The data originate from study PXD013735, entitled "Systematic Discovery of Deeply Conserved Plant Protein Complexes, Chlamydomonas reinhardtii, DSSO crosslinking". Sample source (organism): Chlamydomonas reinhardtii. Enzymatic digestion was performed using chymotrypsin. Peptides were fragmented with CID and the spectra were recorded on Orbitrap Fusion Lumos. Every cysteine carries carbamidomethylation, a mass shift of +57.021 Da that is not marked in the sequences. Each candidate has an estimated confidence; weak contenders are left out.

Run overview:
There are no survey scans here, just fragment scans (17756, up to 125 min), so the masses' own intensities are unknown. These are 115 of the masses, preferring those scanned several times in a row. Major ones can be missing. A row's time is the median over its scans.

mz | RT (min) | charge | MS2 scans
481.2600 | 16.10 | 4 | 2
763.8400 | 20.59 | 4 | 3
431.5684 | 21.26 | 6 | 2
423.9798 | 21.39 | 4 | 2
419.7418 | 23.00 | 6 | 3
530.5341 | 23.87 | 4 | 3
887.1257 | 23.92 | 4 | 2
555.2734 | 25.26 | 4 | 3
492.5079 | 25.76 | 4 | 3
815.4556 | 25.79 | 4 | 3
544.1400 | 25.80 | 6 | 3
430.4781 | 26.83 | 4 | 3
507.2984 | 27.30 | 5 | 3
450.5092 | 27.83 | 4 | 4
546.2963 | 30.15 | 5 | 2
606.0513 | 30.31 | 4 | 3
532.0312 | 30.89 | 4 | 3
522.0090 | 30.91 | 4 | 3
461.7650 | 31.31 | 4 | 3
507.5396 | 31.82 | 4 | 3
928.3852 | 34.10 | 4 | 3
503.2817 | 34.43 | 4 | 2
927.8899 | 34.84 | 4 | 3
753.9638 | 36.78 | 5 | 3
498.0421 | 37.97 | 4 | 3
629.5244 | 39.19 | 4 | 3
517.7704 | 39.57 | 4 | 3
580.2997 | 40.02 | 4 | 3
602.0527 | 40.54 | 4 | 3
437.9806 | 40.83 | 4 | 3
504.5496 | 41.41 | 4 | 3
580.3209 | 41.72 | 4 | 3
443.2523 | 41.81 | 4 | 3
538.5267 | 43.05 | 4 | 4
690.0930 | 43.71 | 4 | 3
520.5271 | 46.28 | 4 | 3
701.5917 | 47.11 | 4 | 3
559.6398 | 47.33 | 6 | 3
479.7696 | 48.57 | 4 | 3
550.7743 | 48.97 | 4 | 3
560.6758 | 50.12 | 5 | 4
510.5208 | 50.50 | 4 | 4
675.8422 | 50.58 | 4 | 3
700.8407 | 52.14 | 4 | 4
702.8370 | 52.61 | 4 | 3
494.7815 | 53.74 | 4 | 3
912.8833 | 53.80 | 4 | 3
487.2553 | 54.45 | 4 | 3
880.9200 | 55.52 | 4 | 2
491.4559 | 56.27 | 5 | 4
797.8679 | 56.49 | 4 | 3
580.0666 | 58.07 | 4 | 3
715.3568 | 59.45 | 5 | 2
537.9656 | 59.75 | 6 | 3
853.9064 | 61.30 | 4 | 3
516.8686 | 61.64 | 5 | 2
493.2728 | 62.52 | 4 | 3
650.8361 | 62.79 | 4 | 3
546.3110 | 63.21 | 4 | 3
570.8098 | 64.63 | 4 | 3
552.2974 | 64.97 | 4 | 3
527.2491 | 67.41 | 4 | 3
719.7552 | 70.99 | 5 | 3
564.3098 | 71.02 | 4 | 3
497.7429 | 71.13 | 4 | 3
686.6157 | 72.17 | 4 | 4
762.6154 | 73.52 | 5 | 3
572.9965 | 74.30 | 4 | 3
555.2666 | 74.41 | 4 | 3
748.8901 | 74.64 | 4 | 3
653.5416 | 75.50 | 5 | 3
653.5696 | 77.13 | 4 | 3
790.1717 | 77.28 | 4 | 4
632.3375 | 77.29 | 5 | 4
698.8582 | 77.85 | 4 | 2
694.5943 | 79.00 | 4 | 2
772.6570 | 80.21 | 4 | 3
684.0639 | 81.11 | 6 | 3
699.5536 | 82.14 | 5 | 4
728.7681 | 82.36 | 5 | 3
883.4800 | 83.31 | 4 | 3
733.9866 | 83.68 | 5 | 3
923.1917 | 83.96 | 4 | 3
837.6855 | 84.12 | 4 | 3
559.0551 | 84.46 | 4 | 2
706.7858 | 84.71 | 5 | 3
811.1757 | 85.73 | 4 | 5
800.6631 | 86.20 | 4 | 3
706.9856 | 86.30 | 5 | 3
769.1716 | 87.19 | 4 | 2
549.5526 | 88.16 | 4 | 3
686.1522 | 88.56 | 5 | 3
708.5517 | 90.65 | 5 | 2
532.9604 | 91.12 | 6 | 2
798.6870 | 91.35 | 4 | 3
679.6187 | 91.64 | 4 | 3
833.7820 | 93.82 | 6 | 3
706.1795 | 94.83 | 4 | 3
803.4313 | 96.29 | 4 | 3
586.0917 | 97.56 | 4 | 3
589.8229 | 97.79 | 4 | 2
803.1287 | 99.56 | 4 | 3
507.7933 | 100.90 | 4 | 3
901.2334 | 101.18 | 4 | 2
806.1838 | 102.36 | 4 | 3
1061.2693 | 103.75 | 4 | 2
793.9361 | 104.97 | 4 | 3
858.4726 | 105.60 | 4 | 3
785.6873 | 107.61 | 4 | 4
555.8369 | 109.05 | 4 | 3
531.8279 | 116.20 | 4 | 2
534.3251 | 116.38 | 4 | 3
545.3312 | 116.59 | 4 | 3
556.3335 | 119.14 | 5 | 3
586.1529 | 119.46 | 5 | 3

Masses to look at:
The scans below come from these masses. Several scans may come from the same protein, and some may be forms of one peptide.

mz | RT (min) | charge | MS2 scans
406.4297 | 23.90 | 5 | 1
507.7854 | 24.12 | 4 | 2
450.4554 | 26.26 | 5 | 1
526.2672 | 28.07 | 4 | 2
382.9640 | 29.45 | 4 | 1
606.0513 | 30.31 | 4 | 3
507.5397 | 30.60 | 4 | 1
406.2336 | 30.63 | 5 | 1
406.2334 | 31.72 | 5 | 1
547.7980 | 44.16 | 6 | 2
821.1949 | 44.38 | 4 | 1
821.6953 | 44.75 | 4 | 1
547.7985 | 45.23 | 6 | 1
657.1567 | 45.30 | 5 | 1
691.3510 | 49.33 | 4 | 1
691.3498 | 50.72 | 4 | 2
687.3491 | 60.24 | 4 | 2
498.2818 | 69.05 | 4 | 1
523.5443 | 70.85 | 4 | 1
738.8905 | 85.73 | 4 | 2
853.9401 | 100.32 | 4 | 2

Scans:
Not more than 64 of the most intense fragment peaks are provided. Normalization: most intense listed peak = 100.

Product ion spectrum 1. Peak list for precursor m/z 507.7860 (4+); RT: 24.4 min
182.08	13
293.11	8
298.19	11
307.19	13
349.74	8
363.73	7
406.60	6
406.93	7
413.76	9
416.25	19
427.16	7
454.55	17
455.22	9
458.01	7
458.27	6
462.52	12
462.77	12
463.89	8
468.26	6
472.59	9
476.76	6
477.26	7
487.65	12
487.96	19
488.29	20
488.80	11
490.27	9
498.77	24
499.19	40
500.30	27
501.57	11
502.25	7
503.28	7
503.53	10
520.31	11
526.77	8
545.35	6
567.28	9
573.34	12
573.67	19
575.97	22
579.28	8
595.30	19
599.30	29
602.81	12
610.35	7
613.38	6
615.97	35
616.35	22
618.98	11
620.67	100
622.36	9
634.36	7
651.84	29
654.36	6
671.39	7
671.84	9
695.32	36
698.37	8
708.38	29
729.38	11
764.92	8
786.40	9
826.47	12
Fragment ions:
mz,ion
182.08,y1
293.11,y2-H2O
298.19,b6-H2O²⁺
307.19,b6²⁺
363.73,b7²⁺
406.60,b11³⁺
406.93,b11³⁺ 13C
472.59,y11³⁺
487.96,b13³⁺
488.29,b13³⁺ 13C
488.80,b9²⁺
500.30,b5
503.28,precursor-H2O⁴⁺
503.53,precursor-NH3⁴⁺
526.77,y8²⁺
545.35,b10²⁺
567.28,y4
573.34,b15³⁺
573.67,b15³⁺ 13C
595.30,y9²⁺
613.38,b6
616.35,b16³⁺
651.84,y10²⁺
708.38,y11²⁺
764.92,y12²⁺
Candidate sequences:
- GRGTKIILHLKEDQKEY [very strong]
From: Histidine kinase/HSP90-like ATPase domain-containing protein (CHLRE_09g386750v5, A8J1U1)

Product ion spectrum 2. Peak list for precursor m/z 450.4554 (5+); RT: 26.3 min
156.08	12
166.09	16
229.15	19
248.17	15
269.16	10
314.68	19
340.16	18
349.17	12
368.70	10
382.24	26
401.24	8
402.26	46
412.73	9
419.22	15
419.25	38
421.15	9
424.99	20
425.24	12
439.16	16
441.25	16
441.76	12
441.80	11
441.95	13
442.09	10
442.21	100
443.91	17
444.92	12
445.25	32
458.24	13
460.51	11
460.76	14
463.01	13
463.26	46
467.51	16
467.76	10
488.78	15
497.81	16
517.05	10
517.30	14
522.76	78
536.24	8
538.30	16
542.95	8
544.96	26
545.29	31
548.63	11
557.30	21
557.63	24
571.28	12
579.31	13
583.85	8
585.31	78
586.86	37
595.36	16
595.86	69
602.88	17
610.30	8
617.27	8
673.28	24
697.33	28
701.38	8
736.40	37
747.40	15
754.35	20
Fragment ions:
mz,ion
156.08,y1
248.17,y4²⁺
269.16,y2
314.68,b5²⁺
382.24,y3
402.26,y11³⁺
458.24,b8²⁺
497.81,y9²⁺
522.76,b9²⁺
571.28,b10²⁺
585.31,b16³⁺
602.88,y11²⁺
Candidate sequences:
- SIRRDTEGEPLGRGTKIILH [very strong]
From: Histidine kinase/HSP90-like ATPase domain-containing protein (CHLRE_09g386750v5, A8J1U1)

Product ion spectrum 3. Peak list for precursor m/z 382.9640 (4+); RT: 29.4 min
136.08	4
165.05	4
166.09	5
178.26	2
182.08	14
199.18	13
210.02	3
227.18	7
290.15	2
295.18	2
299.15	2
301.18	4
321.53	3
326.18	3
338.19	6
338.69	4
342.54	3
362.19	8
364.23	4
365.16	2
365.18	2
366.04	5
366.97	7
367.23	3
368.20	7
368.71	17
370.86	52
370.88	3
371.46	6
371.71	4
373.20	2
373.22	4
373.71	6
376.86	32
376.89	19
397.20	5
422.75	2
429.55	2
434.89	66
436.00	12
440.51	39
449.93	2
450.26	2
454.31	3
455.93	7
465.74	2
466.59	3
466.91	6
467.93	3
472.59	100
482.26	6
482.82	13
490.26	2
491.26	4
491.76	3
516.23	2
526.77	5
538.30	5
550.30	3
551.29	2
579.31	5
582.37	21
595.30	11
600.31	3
Relative to scan 1, this peptide measures about 499.29 Da lighter. The peaks in common include scan 1's y1, y8²⁺, y9²⁺ and y11³⁺. Shifted by that mass, divided by the ion's charge: that scan's b13³⁺ to 321.53 (b8³⁺ here), b16³⁺ to 449.93 (b11³⁺ here).
Fragment ions:
mz,ion
136.08,Y immonium
182.08,y1
199.18,a2
227.18,b2
321.53,b8³⁺
364.23,ILH internal
397.20,y9³⁺
434.89,y10³⁺
449.93,b11³⁺
450.26,b11³⁺ 13C
472.59,y11³⁺
526.77,y8²⁺
595.30,y9²⁺
Candidate sequences:
- IILHLKEDQKEY [very strong]
From: Histidine kinase/HSP90-like ATPase domain-containing protein (CHLRE_09g386750v5, A8J1U1)

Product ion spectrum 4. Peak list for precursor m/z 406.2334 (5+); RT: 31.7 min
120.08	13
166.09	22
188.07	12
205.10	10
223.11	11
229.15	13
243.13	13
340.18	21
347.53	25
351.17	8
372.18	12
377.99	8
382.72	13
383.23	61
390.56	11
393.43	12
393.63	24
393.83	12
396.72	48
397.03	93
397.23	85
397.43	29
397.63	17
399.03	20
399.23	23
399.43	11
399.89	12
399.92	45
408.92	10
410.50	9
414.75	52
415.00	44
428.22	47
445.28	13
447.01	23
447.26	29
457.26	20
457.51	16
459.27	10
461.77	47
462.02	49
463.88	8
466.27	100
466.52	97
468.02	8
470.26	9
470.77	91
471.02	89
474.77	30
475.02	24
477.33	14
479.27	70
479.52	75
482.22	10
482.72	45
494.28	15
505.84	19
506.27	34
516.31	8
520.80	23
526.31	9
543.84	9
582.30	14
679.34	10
Fragment ions:
mz,ion
120.08,F immonium
166.09,y1
243.13,b2
347.53,b8³⁺
372.18,b3
494.28,y8²⁺
520.80,b8²⁺
Candidate sequences:
- LEERRIKDLVKKHSEF [strong]
From: Histidine kinase/HSP90-like ATPase domain-containing protein (CHLRE_09g386750v5, A8J1U1)

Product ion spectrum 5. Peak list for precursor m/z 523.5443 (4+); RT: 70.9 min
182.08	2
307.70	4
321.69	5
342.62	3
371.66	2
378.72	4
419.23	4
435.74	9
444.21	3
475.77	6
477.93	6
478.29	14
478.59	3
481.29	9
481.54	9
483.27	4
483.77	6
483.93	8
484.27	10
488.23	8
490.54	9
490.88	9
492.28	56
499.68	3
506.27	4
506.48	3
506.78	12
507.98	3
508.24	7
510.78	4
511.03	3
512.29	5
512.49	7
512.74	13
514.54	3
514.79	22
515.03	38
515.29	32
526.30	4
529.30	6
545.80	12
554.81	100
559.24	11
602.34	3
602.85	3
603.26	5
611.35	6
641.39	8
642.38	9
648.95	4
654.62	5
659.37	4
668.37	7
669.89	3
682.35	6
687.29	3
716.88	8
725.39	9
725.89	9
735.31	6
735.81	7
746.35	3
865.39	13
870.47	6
Fragment ions:
mz,ion
321.69,b6²⁺
378.72,b7²⁺
419.23,y8²⁺
435.74,b8²⁺
475.77,y9²⁺
483.27,b9-H2O²⁺
483.77,b9-NH3²⁺
483.93,y14³⁺
484.27,y14³⁺ 13C
492.28,b9²⁺
526.30,y10²⁺
529.30,b5
545.80,y11-H2O²⁺
554.81,y11²⁺
602.34,y12-H2O²⁺
602.85,y12-H2O²⁺ 13C
611.35,y12²⁺
642.38,b6
659.37,y13-H2O²⁺
668.37,y13²⁺
716.88,y14-NH3²⁺
725.39,y14²⁺
725.89,y14²⁺ 13C
870.47,b8
Candidate sequences:
- TKADLINNLGTIARSGTKAF [strong]
From: Histidine kinase/HSP90-like ATPase domain-containing protein (CHLRE_09g386750v5, A8J1U1)

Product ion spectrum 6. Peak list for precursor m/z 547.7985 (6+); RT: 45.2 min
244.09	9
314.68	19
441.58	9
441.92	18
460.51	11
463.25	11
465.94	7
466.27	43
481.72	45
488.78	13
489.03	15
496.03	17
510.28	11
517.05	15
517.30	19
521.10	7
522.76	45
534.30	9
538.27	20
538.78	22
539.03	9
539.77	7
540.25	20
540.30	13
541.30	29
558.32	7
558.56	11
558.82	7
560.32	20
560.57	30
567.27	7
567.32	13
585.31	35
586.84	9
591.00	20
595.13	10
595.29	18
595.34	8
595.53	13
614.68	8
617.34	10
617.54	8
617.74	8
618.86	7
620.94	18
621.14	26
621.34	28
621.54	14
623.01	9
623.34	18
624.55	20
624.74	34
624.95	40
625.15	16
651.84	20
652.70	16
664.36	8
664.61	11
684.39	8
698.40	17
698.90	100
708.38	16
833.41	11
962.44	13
Relative to scan 2, this peptide measures about 1033.51 Da heavier. Recurring here: that scan's b5²⁺, b9²⁺ and b16³⁺.
Fragment ions:
mz,ion
314.68,b5²⁺
510.28,y12³⁺
522.76,b9²⁺
567.27,y4
585.31,b16³⁺
595.29,y9²⁺
623.01,b17³⁺
623.34,b17³⁺ 13C
651.84,y10²⁺
698.40,b19³⁺
708.38,y11²⁺
Candidate sequences:
- SIRRDTEGEPLGRGTKIILHLKEDQKEY [strong]
From: Histidine kinase/HSP90-like ATPase domain-containing protein (CHLRE_09g386750v5, A8J1U1)

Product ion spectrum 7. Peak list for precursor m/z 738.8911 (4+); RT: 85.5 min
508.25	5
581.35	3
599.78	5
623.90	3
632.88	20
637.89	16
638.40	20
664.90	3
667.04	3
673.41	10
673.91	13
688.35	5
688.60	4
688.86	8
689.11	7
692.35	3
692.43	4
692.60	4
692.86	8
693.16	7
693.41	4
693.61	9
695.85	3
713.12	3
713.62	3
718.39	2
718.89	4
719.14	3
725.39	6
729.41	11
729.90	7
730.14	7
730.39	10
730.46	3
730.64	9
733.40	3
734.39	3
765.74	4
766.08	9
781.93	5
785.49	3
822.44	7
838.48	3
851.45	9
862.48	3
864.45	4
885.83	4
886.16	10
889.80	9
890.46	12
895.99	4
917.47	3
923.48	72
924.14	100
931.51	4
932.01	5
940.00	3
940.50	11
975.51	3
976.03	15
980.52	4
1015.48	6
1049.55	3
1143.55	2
Fragment ions:
mz,ion
692.86,y27⁴⁺
695.85,b14²⁺
725.39,y14²⁺
734.39,precursor-H2O⁴⁺
765.74,y22³⁺
766.08,y22³⁺ 13C
781.93,y15²⁺
822.44,y24³⁺
838.48,y16²⁺
851.45,y25³⁺
889.80,y26³⁺
895.99,y17²⁺
923.48,y27³⁺
931.51,y18²⁺
932.01,y18²⁺ 13C
1049.55,b21-H2O²⁺
Candidate sequences:
- AITDSGIGM[Oxidation]TKADLINNLGTIARSGTKAF [strong]
From: Histidine kinase/HSP90-like ATPase domain-containing protein (CHLRE_09g386750v5, A8J1U1)

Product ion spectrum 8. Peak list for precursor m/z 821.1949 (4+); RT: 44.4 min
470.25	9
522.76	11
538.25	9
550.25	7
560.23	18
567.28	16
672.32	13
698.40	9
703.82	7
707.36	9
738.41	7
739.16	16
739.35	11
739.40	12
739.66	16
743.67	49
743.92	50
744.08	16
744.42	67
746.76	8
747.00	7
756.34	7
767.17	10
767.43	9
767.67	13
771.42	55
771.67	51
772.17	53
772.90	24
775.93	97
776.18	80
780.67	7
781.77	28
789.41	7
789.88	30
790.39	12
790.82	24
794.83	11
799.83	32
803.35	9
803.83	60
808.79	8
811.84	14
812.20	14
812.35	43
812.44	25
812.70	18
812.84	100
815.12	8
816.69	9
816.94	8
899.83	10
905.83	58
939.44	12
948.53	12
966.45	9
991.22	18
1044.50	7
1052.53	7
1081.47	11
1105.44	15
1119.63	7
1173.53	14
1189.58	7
The same neutral mass as scan 6, in a different charge state. Recurring here: that scan's b9²⁺, b19³⁺ and y4.
Fragment ions:
mz,ion
522.76,b9²⁺
550.25,y4-NH3
567.28,y4
698.40,b19³⁺
744.08,b20³⁺
746.76,y19³⁺
781.77,b21³⁺
808.79,y21³⁺
816.69,precursor-H2O⁴⁺
816.94,precursor-NH3⁴⁺
905.83,b24³⁺
939.44,y7
948.53,b25³⁺
991.22,b26³⁺
1044.50,b9
1052.53,y8
1119.63,y19²⁺
1189.58,y9
Candidate sequences:
- SIRRDTEGEPLGRGTKIILHLKEDQKEY [strong]
From: Histidine kinase/HSP90-like ATPase domain-containing protein (CHLRE_09g386750v5, A8J1U1)

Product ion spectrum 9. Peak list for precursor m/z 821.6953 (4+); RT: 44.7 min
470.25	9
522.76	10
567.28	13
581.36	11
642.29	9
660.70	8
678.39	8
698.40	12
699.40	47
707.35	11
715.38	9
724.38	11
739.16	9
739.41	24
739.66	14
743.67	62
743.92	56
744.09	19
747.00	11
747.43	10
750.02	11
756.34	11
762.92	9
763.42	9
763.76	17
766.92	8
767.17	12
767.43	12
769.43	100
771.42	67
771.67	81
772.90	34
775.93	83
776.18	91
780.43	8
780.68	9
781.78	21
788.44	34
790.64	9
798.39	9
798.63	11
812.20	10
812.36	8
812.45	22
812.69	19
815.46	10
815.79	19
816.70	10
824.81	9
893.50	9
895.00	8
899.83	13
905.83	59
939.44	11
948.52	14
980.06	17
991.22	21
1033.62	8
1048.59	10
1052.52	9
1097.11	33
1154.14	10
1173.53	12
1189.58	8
Fragment ions:
mz,ion
522.76,b9²⁺
567.28,y4
660.70,b18³⁺
698.40,b19³⁺
744.09,b20³⁺
781.78,b21³⁺
816.70,precursor-H2O⁴⁺
905.83,b24³⁺
939.44,y7
948.52,b25³⁺
991.22,b26³⁺
1052.52,y8
1189.58,y9
Candidate sequences:
- SIRRDTEGEPLGRGTKIILHLKEDQKEY via the M+2 peak [strong]
From: Histidine kinase/HSP90-like ATPase domain-containing protein (CHLRE_09g386750v5, A8J1U1)

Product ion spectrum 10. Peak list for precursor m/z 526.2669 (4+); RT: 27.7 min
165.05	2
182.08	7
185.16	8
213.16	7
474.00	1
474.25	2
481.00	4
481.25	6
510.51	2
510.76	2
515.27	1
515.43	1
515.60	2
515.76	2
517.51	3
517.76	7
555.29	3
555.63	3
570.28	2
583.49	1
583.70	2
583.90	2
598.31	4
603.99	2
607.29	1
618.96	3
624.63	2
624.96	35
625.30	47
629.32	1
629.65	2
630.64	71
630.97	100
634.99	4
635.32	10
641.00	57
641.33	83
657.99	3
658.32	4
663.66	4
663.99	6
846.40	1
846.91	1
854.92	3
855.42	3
Fragment ions:
mz,ion
182.08,y1
185.16,a2
213.16,b2
481.25,TKHN internal
555.29,b15³⁺
555.63,b15³⁺ 13C
598.31,b16³⁺
630.64,y16³⁺
630.97,y16³⁺ 13C
641.00,b17³⁺
641.33,b17³⁺ 13C
663.66,y17³⁺
663.99,y17³⁺ 13C
Candidate sequences:
- LVADRVTVVTKHNDDEQY [strong]
From: Histidine kinase/HSP90-like ATPase domain-containing protein (CHLRE_09g386750v5, A8J1U1)

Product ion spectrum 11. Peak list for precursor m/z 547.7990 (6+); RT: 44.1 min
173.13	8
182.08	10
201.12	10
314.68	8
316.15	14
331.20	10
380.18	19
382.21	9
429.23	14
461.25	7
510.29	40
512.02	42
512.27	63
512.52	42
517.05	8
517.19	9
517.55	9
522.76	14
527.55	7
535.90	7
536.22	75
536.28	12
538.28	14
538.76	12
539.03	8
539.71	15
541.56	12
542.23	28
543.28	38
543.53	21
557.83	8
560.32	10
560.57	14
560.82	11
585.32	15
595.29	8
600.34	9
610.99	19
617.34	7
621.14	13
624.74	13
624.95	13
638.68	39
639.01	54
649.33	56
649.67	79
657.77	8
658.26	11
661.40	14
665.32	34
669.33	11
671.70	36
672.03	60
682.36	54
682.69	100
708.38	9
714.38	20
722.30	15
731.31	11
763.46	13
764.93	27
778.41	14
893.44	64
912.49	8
The same precursor as scan 6. Recurring here: scan 6's b5²⁺, b9²⁺, b16³⁺, y9²⁺, y11²⁺ and y12³⁺.
Fragment ions:
mz,ion
173.13,a2
182.08,y1
201.12,b2
314.68,b5²⁺
510.29,y12³⁺
522.76,b9²⁺
585.32,b16³⁺
595.29,y9²⁺
708.38,y11²⁺
764.93,y12²⁺
Candidate sequences:
- SIRRDTEGEPLGRGTKIILHLKEDQKEY [strong]
From: Histidine kinase/HSP90-like ATPase domain-containing protein (CHLRE_09g386750v5, A8J1U1)

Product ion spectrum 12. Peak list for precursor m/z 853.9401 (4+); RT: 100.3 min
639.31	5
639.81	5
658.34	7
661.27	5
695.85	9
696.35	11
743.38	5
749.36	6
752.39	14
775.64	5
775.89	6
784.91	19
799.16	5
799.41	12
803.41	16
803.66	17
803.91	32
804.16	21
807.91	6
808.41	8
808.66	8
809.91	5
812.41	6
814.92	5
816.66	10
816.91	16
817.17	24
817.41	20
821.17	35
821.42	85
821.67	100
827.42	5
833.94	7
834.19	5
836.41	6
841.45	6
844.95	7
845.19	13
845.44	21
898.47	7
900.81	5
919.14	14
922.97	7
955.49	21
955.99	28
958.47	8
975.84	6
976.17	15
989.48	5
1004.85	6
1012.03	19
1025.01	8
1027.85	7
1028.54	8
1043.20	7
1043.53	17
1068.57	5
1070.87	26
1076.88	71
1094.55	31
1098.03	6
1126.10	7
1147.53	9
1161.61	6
Against scan 7, the neutral mass is about 460.20 Da heavier. Recurring here: that scan's b14²⁺. Moved by the same mass, divided by the ion's charge: that scan's y14²⁺ to 955.49 (y18²⁺ here), y15²⁺ to 1012.03 (y19²⁺ here), y16²⁺ to 1068.57 (y20²⁺ here), y17²⁺ to 1126.10 (y21²⁺ here), y18²⁺ to 1161.61 (y22²⁺ here).
Fragment ions:
mz,ion
658.34,b7
695.85,b14²⁺
696.35,b14²⁺ 13C
743.38,b15-H2O²⁺
752.39,b15²⁺
784.91,y15²⁺
807.91,y31⁴⁺
841.45,y16²⁺
898.47,y17²⁺
919.14,y26³⁺
922.97,b18²⁺
955.49,y18²⁺
955.99,y18²⁺ 13C
975.84,y28³⁺
976.17,y28³⁺ 13C
1004.85,y29³⁺
1012.03,y19²⁺
1027.85,b30³⁺
1043.20,y30³⁺
1043.53,y30³⁺ 13C
1068.57,y20²⁺
1070.87,b31³⁺
1076.88,y31³⁺
1094.55,b32³⁺
1126.10,y21²⁺
1161.61,y22²⁺
Candidate sequences:
- AITDSGIGM[Oxidation]TKADLINNLGTIARSGTKAFM[Oxidation]EAL [very strong]
From: Histidine kinase/HSP90-like ATPase domain-containing protein (CHLRE_09g386750v5, A8J1U1)

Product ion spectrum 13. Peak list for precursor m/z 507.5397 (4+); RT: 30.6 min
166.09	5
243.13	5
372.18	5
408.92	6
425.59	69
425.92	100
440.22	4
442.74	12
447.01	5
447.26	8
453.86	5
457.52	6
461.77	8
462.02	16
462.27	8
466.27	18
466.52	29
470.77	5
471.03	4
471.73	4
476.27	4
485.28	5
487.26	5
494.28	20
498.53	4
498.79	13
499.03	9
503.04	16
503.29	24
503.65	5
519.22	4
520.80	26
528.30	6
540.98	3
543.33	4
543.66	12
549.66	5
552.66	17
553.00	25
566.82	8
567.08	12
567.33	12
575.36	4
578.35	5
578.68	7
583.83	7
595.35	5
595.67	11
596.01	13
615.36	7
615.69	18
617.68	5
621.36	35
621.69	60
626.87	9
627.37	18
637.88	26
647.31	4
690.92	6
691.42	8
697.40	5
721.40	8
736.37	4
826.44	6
The same neutral mass as scan 4, in a different charge state. Shared peaks include that scan's b2, b3, b8²⁺, y1 and y8²⁺.
Fragment ions:
mz,ion
166.09,y1
243.13,b2
372.18,b3
447.01,y14⁴⁺
447.26,y14⁴⁺ 13C
485.28,y8-H2O²⁺
494.28,y8²⁺
503.04,precursor-H2O⁴⁺
503.29,precursor-NH3⁴⁺
503.65,b12³⁺
519.22,y4
520.80,b8²⁺
552.66,y13³⁺
553.00,y13³⁺ 13C
578.35,b14³⁺
578.68,b14³⁺ 13C
595.67,y14³⁺
596.01,y14³⁺ 13C
621.36,b15³⁺
621.69,b15³⁺ 13C
626.87,b10²⁺
647.31,y5
690.92,b11²⁺
691.42,b11²⁺ 13C
Candidate sequences:
- LEERRIKDLVKKHSEF [very strong]
From: Histidine kinase/HSP90-like ATPase domain-containing protein (CHLRE_09g386750v5, A8J1U1)

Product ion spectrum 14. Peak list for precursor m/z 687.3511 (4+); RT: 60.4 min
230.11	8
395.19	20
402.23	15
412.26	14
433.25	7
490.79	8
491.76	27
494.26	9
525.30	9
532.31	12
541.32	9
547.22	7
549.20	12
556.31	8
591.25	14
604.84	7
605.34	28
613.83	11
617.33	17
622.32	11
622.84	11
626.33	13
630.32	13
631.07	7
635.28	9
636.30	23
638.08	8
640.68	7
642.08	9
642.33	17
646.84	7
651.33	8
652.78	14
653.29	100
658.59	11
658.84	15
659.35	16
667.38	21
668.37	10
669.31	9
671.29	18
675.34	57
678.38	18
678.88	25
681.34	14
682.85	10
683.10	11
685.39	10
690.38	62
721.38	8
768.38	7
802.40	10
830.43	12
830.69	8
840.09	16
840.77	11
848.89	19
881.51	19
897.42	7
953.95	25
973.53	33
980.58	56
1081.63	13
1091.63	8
Fragment ions:
mz,ion
617.33,b15³⁺
630.32,y20⁴⁺
636.30,y15³⁺
658.59,y21⁴⁺
658.84,y21⁴⁺ 13C
669.31,y5
682.85,precursor-H2O⁴⁺
683.10,precursor-NH3⁴⁺
768.38,y6
802.40,y19³⁺
840.09,y20³⁺
848.89,y13²⁺
897.42,y7
953.95,y15²⁺
Candidate sequences:
- DLLNKQKPIWMRNPDEVTKEEY [strong]
From: Histidine kinase/HSP90-like ATPase domain-containing protein (CHLRE_09g386750v5, A8J1U1)

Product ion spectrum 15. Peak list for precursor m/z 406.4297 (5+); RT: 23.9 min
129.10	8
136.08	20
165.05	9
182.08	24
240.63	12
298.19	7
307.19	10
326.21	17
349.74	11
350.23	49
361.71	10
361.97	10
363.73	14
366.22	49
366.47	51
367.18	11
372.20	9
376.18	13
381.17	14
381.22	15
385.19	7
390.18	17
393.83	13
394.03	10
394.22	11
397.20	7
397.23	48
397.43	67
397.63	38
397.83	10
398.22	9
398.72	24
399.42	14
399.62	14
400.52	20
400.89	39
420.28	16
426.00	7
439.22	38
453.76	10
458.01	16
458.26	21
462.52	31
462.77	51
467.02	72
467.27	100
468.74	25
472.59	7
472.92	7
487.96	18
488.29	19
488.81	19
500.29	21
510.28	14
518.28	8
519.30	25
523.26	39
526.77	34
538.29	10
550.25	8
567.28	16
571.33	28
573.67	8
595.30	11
The same neutral mass as scan 1, in a different charge state and at about the same time. Recurring here: that scan's b7²⁺, b9²⁺, b13³⁺, y1, y4, y8²⁺, y9²⁺ and y11³⁺.
Fragment ions:
mz,ion
136.08,Y immonium
182.08,y1
298.19,b6-H2O²⁺
307.19,b6²⁺
326.21,b9³⁺
363.73,b7²⁺
372.20,b4
397.20,y9³⁺
420.28,b8²⁺
439.22,y3
472.59,y11³⁺
472.92,y11³⁺ 13C
487.96,b13³⁺
488.29,b13³⁺ 13C
488.81,b9²⁺
500.29,b5
510.28,y12³⁺
526.77,y8²⁺
550.25,y4-NH3
567.28,y4
595.30,y9²⁺
Candidate sequences:
- GRGTKIILHLKEDQKEY [very strong]
From: Histidine kinase/HSP90-like ATPase domain-containing protein (CHLRE_09g386750v5, A8J1U1)

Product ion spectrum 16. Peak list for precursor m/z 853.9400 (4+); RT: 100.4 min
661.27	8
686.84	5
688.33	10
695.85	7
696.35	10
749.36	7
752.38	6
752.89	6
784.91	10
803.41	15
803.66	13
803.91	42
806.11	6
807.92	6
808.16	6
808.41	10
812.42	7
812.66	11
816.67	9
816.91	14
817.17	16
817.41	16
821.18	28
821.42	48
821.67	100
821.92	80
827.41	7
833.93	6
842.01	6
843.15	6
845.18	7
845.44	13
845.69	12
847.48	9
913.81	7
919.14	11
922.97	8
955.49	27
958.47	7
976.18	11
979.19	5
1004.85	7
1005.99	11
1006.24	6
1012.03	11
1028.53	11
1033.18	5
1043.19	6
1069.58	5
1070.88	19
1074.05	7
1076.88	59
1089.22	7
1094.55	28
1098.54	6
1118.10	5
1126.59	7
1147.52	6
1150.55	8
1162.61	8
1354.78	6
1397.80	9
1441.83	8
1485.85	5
The same precursor as scan 12 and at about the same time. Recurring here: scan 12's y15²⁺, y18²⁺, y19²⁺, y26³⁺, y29³⁺, y30³⁺, y31³⁺ and y31⁴⁺.
Fragment ions:
mz,ion
686.84,b14-H2O²⁺
695.85,b14²⁺
696.35,b14²⁺ 13C
784.91,y15²⁺
807.92,y31⁴⁺
808.16,y31⁴⁺ 13C
808.41,y31⁴⁺ 13C2
919.14,y26³⁺
922.97,b18²⁺
955.49,y18²⁺
1004.85,y29³⁺
1012.03,y19²⁺
1043.19,y30³⁺
1070.88,b31³⁺
1076.88,y31³⁺
1094.55,b32³⁺
1162.61,y11-CH4SO
Candidate sequences:
- AITDSGIGM[Oxidation]TKADLINNLGTIARSGTKAFM[Oxidation]EAL [strong]
From: Histidine kinase/HSP90-like ATPase domain-containing protein (CHLRE_09g386750v5, A8J1U1)

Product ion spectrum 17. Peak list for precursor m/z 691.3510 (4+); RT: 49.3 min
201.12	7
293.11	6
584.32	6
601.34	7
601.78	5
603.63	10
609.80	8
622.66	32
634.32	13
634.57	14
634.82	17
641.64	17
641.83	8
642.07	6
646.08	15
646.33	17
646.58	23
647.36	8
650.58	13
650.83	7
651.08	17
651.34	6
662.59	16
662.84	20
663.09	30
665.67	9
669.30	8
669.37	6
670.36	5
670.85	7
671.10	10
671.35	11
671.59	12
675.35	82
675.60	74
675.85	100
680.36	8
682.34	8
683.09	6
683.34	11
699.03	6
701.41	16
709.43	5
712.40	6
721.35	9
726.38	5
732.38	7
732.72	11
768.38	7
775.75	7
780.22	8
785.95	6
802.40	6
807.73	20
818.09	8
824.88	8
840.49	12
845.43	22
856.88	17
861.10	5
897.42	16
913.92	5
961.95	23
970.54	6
Against scan 14, this peptide measures about 16.00 Da heavier. The peaks in common include that scan's y6 and y7. Shifted by that mass, divided by the ion's charge: scan 14's b15³⁺ to 622.66, y13²⁺ to 856.88, y15²⁺ to 961.95, y15³⁺ to 641.64, y19³⁺ to 807.73.
Fragment ions:
mz,ion
201.12,a2
293.11,y2-H2O
584.32,b14³⁺
622.66,b15³⁺
634.32,y20⁴⁺
634.57,y20⁴⁺ 13C
634.82,y20⁴⁺ 13C2
641.64,y15³⁺
662.59,y21⁴⁺
662.84,y21⁴⁺ 13C
663.09,y21⁴⁺ 13C2
665.67,b16³⁺
675.35,precursor-CH4SO⁴⁺
675.60,precursor-CH4SO⁴⁺ 13C
675.85,precursor-CH4SO⁴⁺ 13C2
712.40,b6
732.38,b18³⁺
732.72,b18³⁺ 13C
768.38,y6
807.73,y19³⁺
818.09,b20³⁺
824.88,y13-CH4SO²⁺
840.49,b7
845.43,y20³⁺
856.88,y13²⁺
861.10,b21³⁺
897.42,y7
961.95,y15²⁺
Candidate sequences:
- DLLNKQKPIWM[Oxidation]RNPDEVTKEEY [very strong]
From: Histidine kinase/HSP90-like ATPase domain-containing protein (CHLRE_09g386750v5, A8J1U1)

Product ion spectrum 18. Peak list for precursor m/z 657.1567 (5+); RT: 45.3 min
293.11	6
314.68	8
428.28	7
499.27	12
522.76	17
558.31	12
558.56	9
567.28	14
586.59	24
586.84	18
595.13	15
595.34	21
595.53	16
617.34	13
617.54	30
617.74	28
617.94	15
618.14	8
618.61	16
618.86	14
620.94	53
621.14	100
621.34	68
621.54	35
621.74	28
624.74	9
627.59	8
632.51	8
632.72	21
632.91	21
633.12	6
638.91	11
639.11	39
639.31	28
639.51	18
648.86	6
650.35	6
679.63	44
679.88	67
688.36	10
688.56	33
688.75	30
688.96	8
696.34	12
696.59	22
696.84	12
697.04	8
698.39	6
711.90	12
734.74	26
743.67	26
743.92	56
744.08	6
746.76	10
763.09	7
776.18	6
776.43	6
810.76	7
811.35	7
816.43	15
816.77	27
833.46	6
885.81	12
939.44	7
Same neutral mass as scan 6, at another charge and at about the same time. Shared peaks include scan 6's b5²⁺, b9²⁺, b19³⁺ and y4.
Fragment ions:
mz,ion
293.11,y2-H2O
314.68,b5²⁺
522.76,b9²⁺
567.28,y4
698.39,b19³⁺
744.08,b20³⁺
746.76,y19³⁺
811.35,y6
939.44,y7
Candidate sequences:
- SIRRDTEGEPLGRGTKIILHLKEDQKEY [strong]
From: Histidine kinase/HSP90-like ATPase domain-containing protein (CHLRE_09g386750v5, A8J1U1)

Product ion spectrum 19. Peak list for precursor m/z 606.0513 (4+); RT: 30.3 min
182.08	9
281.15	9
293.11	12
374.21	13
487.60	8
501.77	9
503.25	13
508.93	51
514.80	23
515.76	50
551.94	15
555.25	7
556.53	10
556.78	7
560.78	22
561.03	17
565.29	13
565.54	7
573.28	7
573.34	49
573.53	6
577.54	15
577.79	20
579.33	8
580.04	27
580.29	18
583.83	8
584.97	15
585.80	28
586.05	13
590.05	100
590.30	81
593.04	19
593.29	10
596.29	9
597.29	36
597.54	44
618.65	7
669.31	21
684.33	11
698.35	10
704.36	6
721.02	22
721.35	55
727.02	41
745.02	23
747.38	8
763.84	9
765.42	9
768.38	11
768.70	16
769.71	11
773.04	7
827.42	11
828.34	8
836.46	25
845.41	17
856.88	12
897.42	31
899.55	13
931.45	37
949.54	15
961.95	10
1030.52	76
Relative to scan 17, the neutral mass is about 341.20 Da lighter. The peaks in common include scan 17's y6, y7, y13²⁺ and y15²⁺. Moved by the same mass, divided by the ion's charge: that scan's b15³⁺ to 508.93 (b12³⁺ here), b16³⁺ to 551.94 (b13³⁺ here), b18³⁺ to 618.65 (b15³⁺ here), b20³⁺ to 704.36 (b17³⁺ here), b21³⁺ to 747.38 (b18³⁺ here).
Fragment ions:
mz,ion
182.08,y1
293.11,y2-H2O
508.93,b12³⁺
551.94,b13³⁺
555.25,y9²⁺
577.54,y18⁴⁺
577.79,y18⁴⁺ 13C
579.33,b5-NH3
584.97,b14³⁺
590.05,precursor-CH4SO⁴⁺
590.30,precursor-CH4SO⁴⁺ 13C
618.65,b15³⁺
669.31,y5
684.33,y16³⁺
704.36,b17³⁺
727.02,y17³⁺
747.38,b18³⁺
763.84,y12²⁺
768.38,y6
769.71,y18³⁺
827.42,b13²⁺
856.88,y13²⁺
897.42,y7
961.95,y15²⁺
Candidate sequences:
- NKQKPIWM[Oxidation]RNPDEVTKEEY [very strong]
From: Histidine kinase/HSP90-like ATPase domain-containing protein (CHLRE_09g386750v5, A8J1U1)

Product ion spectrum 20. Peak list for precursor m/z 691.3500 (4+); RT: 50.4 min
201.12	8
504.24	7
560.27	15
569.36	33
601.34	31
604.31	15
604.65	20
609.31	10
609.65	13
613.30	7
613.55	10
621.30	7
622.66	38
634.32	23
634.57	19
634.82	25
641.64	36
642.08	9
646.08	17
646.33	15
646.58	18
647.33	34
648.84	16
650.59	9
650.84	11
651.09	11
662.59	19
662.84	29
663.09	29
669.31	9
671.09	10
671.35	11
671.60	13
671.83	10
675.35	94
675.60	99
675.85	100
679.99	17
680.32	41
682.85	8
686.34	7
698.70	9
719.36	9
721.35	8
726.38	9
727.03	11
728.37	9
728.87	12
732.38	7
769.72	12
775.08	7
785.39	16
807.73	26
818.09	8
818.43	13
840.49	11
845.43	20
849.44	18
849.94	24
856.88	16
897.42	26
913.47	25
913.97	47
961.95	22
The same precursor as scan 17. Shared peaks include scan 17's y7, y13²⁺, y15²⁺, y15³⁺, y19³⁺, y20³⁺, y20⁴⁺ and y21⁴⁺.
Fragment ions:
mz,ion
201.12,a2
622.66,b15³⁺
634.32,y20⁴⁺
634.57,y20⁴⁺ 13C
634.82,y20⁴⁺ 13C2
641.64,y15³⁺
662.59,y21⁴⁺
662.84,y21⁴⁺ 13C
663.09,y21⁴⁺ 13C2
669.31,y5
675.35,precursor-CH4SO⁴⁺
675.60,precursor-CH4SO⁴⁺ 13C
675.85,precursor-CH4SO⁴⁺ 13C2
698.70,b17³⁺
732.38,b18³⁺
769.72,y18³⁺
775.08,b19³⁺
807.73,y19³⁺
818.09,b20³⁺
818.43,b20³⁺ 13C
840.49,b7
845.43,y20³⁺
856.88,y13²⁺
897.42,y7
961.95,y15²⁺
Candidate sequences:
- DLLNKQKPIWM[Oxidation]RNPDEVTKEEY [very strong]
From: Histidine kinase/HSP90-like ATPase domain-containing protein (CHLRE_09g386750v5, A8J1U1)

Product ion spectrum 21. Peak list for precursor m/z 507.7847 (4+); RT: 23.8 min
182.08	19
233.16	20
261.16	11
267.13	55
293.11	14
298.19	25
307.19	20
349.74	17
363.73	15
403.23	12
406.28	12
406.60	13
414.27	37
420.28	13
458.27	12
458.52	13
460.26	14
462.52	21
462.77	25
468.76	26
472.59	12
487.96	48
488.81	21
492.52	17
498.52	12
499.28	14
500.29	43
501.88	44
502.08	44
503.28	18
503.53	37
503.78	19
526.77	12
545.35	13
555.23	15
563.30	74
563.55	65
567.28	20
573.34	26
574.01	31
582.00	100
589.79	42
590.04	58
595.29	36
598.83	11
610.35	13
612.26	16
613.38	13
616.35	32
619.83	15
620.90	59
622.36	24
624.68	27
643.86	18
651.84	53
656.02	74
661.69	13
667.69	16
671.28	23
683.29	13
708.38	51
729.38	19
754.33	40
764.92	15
The same neutral mass as scan 15, at another charge and at about the same time. Shared peaks include scan 15's b8²⁺, b9²⁺, b13³⁺, y1, y4, y8²⁺, y9²⁺ and y11³⁺.
Fragment ions:
mz,ion
182.08,y1
293.11,y2-H2O
298.19,b6-H2O²⁺
307.19,b6²⁺
363.73,b7²⁺
406.60,b11³⁺
420.28,b8²⁺
472.59,y11³⁺
487.96,b13³⁺
488.81,b9²⁺
500.29,b5
503.28,precursor-H2O⁴⁺
503.53,precursor-NH3⁴⁺
503.78,precursor-NH3⁴⁺ 13C
526.77,y8²⁺
545.35,b10²⁺
567.28,y4
573.34,b15³⁺
595.29,y9²⁺
613.38,b6
616.35,b16³⁺
651.84,y10²⁺
708.38,y11²⁺
764.92,y12²⁺
Candidate sequences:
- GRGTKIILHLKEDQKEY [very strong]
From: Histidine kinase/HSP90-like ATPase domain-containing protein (CHLRE_09g386750v5, A8J1U1)

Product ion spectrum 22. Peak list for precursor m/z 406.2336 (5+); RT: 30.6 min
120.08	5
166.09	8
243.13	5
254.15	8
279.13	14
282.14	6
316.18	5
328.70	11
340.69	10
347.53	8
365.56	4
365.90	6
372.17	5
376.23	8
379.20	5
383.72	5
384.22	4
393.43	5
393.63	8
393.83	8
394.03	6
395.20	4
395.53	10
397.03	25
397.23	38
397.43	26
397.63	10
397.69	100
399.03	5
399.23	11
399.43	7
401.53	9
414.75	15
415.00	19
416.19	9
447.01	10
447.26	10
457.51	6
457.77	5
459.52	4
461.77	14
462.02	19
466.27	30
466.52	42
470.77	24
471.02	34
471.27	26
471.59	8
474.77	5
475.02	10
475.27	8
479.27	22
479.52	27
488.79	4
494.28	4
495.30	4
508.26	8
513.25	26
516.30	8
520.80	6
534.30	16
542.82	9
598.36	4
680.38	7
The same precursor as scan 4. Recurring here: scan 4's b2, b3, b8²⁺, b8³⁺, y1 and y8²⁺.
Fragment ions:
mz,ion
120.08,F immonium
166.09,y1
243.13,b2
347.53,b8³⁺
372.17,b3
494.28,y8²⁺
520.80,b8²⁺
Candidate sequences:
- LEERRIKDLVKKHSEF [strong]
From: Histidine kinase/HSP90-like ATPase domain-containing protein (CHLRE_09g386750v5, A8J1U1)

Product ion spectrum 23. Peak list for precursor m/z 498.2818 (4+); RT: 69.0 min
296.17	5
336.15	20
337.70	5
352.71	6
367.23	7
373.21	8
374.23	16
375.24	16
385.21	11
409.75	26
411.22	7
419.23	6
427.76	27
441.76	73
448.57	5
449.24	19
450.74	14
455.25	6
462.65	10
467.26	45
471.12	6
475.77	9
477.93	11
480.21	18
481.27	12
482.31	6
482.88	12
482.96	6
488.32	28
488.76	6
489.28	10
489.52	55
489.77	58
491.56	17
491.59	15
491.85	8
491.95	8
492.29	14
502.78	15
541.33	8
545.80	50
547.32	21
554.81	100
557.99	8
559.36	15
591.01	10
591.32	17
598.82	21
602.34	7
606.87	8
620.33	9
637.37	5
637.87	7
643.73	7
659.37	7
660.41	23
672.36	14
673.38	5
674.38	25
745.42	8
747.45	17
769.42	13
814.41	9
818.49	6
Relative to scan 5, this peptide measures about 101.05 Da lighter. Shared peaks include that scan's y8²⁺, y9²⁺ and y11²⁺. Moved by the same mass, divided by the ion's charge: scan 5's b6 to 541.33 (b5 here), b8 to 769.42 (b7 here), b8²⁺ to 385.21 (b7²⁺ here), b9²⁺ to 441.76 (b8²⁺ here).
Fragment ions:
mz,ion
385.21,b7²⁺
411.22,b4-NH3
419.23,y8²⁺
441.76,b8²⁺
449.24,y4-NH3
467.26,y9-NH3²⁺
475.77,y9²⁺
541.33,b5
545.80,y11-H2O²⁺
554.81,y11²⁺
602.34,y12-H2O²⁺
659.37,y13-H2O²⁺
769.42,b7
Candidate sequences:
- KADLINNLGTIARSGTKAF [strong]
From: Histidine kinase/HSP90-like ATPase domain-containing protein (CHLRE_09g386750v5, A8J1U1)

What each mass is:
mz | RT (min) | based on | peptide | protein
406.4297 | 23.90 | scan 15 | GRGTKIILHLKEDQKEY | Histidine kinase/HSP90-like ATPase domain-containing protein (A8J1U1)
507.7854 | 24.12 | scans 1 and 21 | GRGTKIILHLKEDQKEY | Histidine kinase/HSP90-like ATPase domain-containing protein (A8J1U1)
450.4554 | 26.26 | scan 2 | SIRRDTEGEPLGRGTKIILH | Histidine kinase/HSP90-like ATPase domain-containing protein (A8J1U1)
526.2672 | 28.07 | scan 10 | LVADRVTVVTKHNDDEQY | Histidine kinase/HSP90-like ATPase domain-containing protein (A8J1U1)
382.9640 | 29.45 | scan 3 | IILHLKEDQKEY | Histidine kinase/HSP90-like ATPase domain-containing protein (A8J1U1)
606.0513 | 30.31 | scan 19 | NKQKPIWM[Oxidation]RNPDEVTKEEY | Histidine kinase/HSP90-like ATPase domain-containing protein (A8J1U1)
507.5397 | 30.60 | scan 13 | LEERRIKDLVKKHSEF | Histidine kinase/HSP90-like ATPase domain-containing protein (A8J1U1)
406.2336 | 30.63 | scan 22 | LEERRIKDLVKKHSEF | Histidine kinase/HSP90-like ATPase domain-containing protein (A8J1U1)
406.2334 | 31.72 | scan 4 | LEERRIKDLVKKHSEF | Histidine kinase/HSP90-like ATPase domain-containing protein (A8J1U1)
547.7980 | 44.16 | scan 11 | SIRRDTEGEPLGRGTKIILHLKEDQKEY | Histidine kinase/HSP90-like ATPase domain-containing protein (A8J1U1)
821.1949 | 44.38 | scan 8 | SIRRDTEGEPLGRGTKIILHLKEDQKEY | Histidine kinase/HSP90-like ATPase domain-containing protein (A8J1U1)
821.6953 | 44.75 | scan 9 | SIRRDTEGEPLGRGTKIILHLKEDQKEY via the M+2 peak | Histidine kinase/HSP90-like ATPase domain-containing protein (A8J1U1)
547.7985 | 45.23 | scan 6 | SIRRDTEGEPLGRGTKIILHLKEDQKEY | Histidine kinase/HSP90-like ATPase domain-containing protein (A8J1U1)
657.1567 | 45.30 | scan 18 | SIRRDTEGEPLGRGTKIILHLKEDQKEY | Histidine kinase/HSP90-like ATPase domain-containing protein (A8J1U1)
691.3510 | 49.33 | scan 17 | DLLNKQKPIWM[Oxidation]RNPDEVTKEEY | Histidine kinase/HSP90-like ATPase domain-containing protein (A8J1U1)
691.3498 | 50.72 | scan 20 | DLLNKQKPIWM[Oxidation]RNPDEVTKEEY | Histidine kinase/HSP90-like ATPase domain-containing protein (A8J1U1)
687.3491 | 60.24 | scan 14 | DLLNKQKPIWMRNPDEVTKEEY | Histidine kinase/HSP90-like ATPase domain-containing protein (A8J1U1)
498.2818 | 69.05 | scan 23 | KADLINNLGTIARSGTKAF | Histidine kinase/HSP90-like ATPase domain-containing protein (A8J1U1)
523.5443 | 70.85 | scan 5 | TKADLINNLGTIARSGTKAF | Histidine kinase/HSP90-like ATPase domain-containing protein (A8J1U1)
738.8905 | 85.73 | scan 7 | AITDSGIGM[Oxidation]TKADLINNLGTIARSGTKAF | Histidine kinase/HSP90-like ATPase domain-containing protein (A8J1U1)
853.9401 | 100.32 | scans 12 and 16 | AITDSGIGM[Oxidation]TKADLINNLGTIARSGTKAFM[Oxidation]EAL | Histidine kinase/HSP90-like ATPase domain-containing protein (A8J1U1)

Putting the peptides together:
- Scans 1, 2, 3, 4, 5, 6, 7, 8, 9, 10, 11, 12, 13, 14, 15, 16, 17, 18, 19, 20, 21, 22 and 23: 12 peptides of Histidine kinase/HSP90-like ATPase domain-containing protein (CHLRE_09g386750v5, A8J1U1). These scans cover residues 80-112, 133-150, 161-204 and 261-282 of its 705 residues.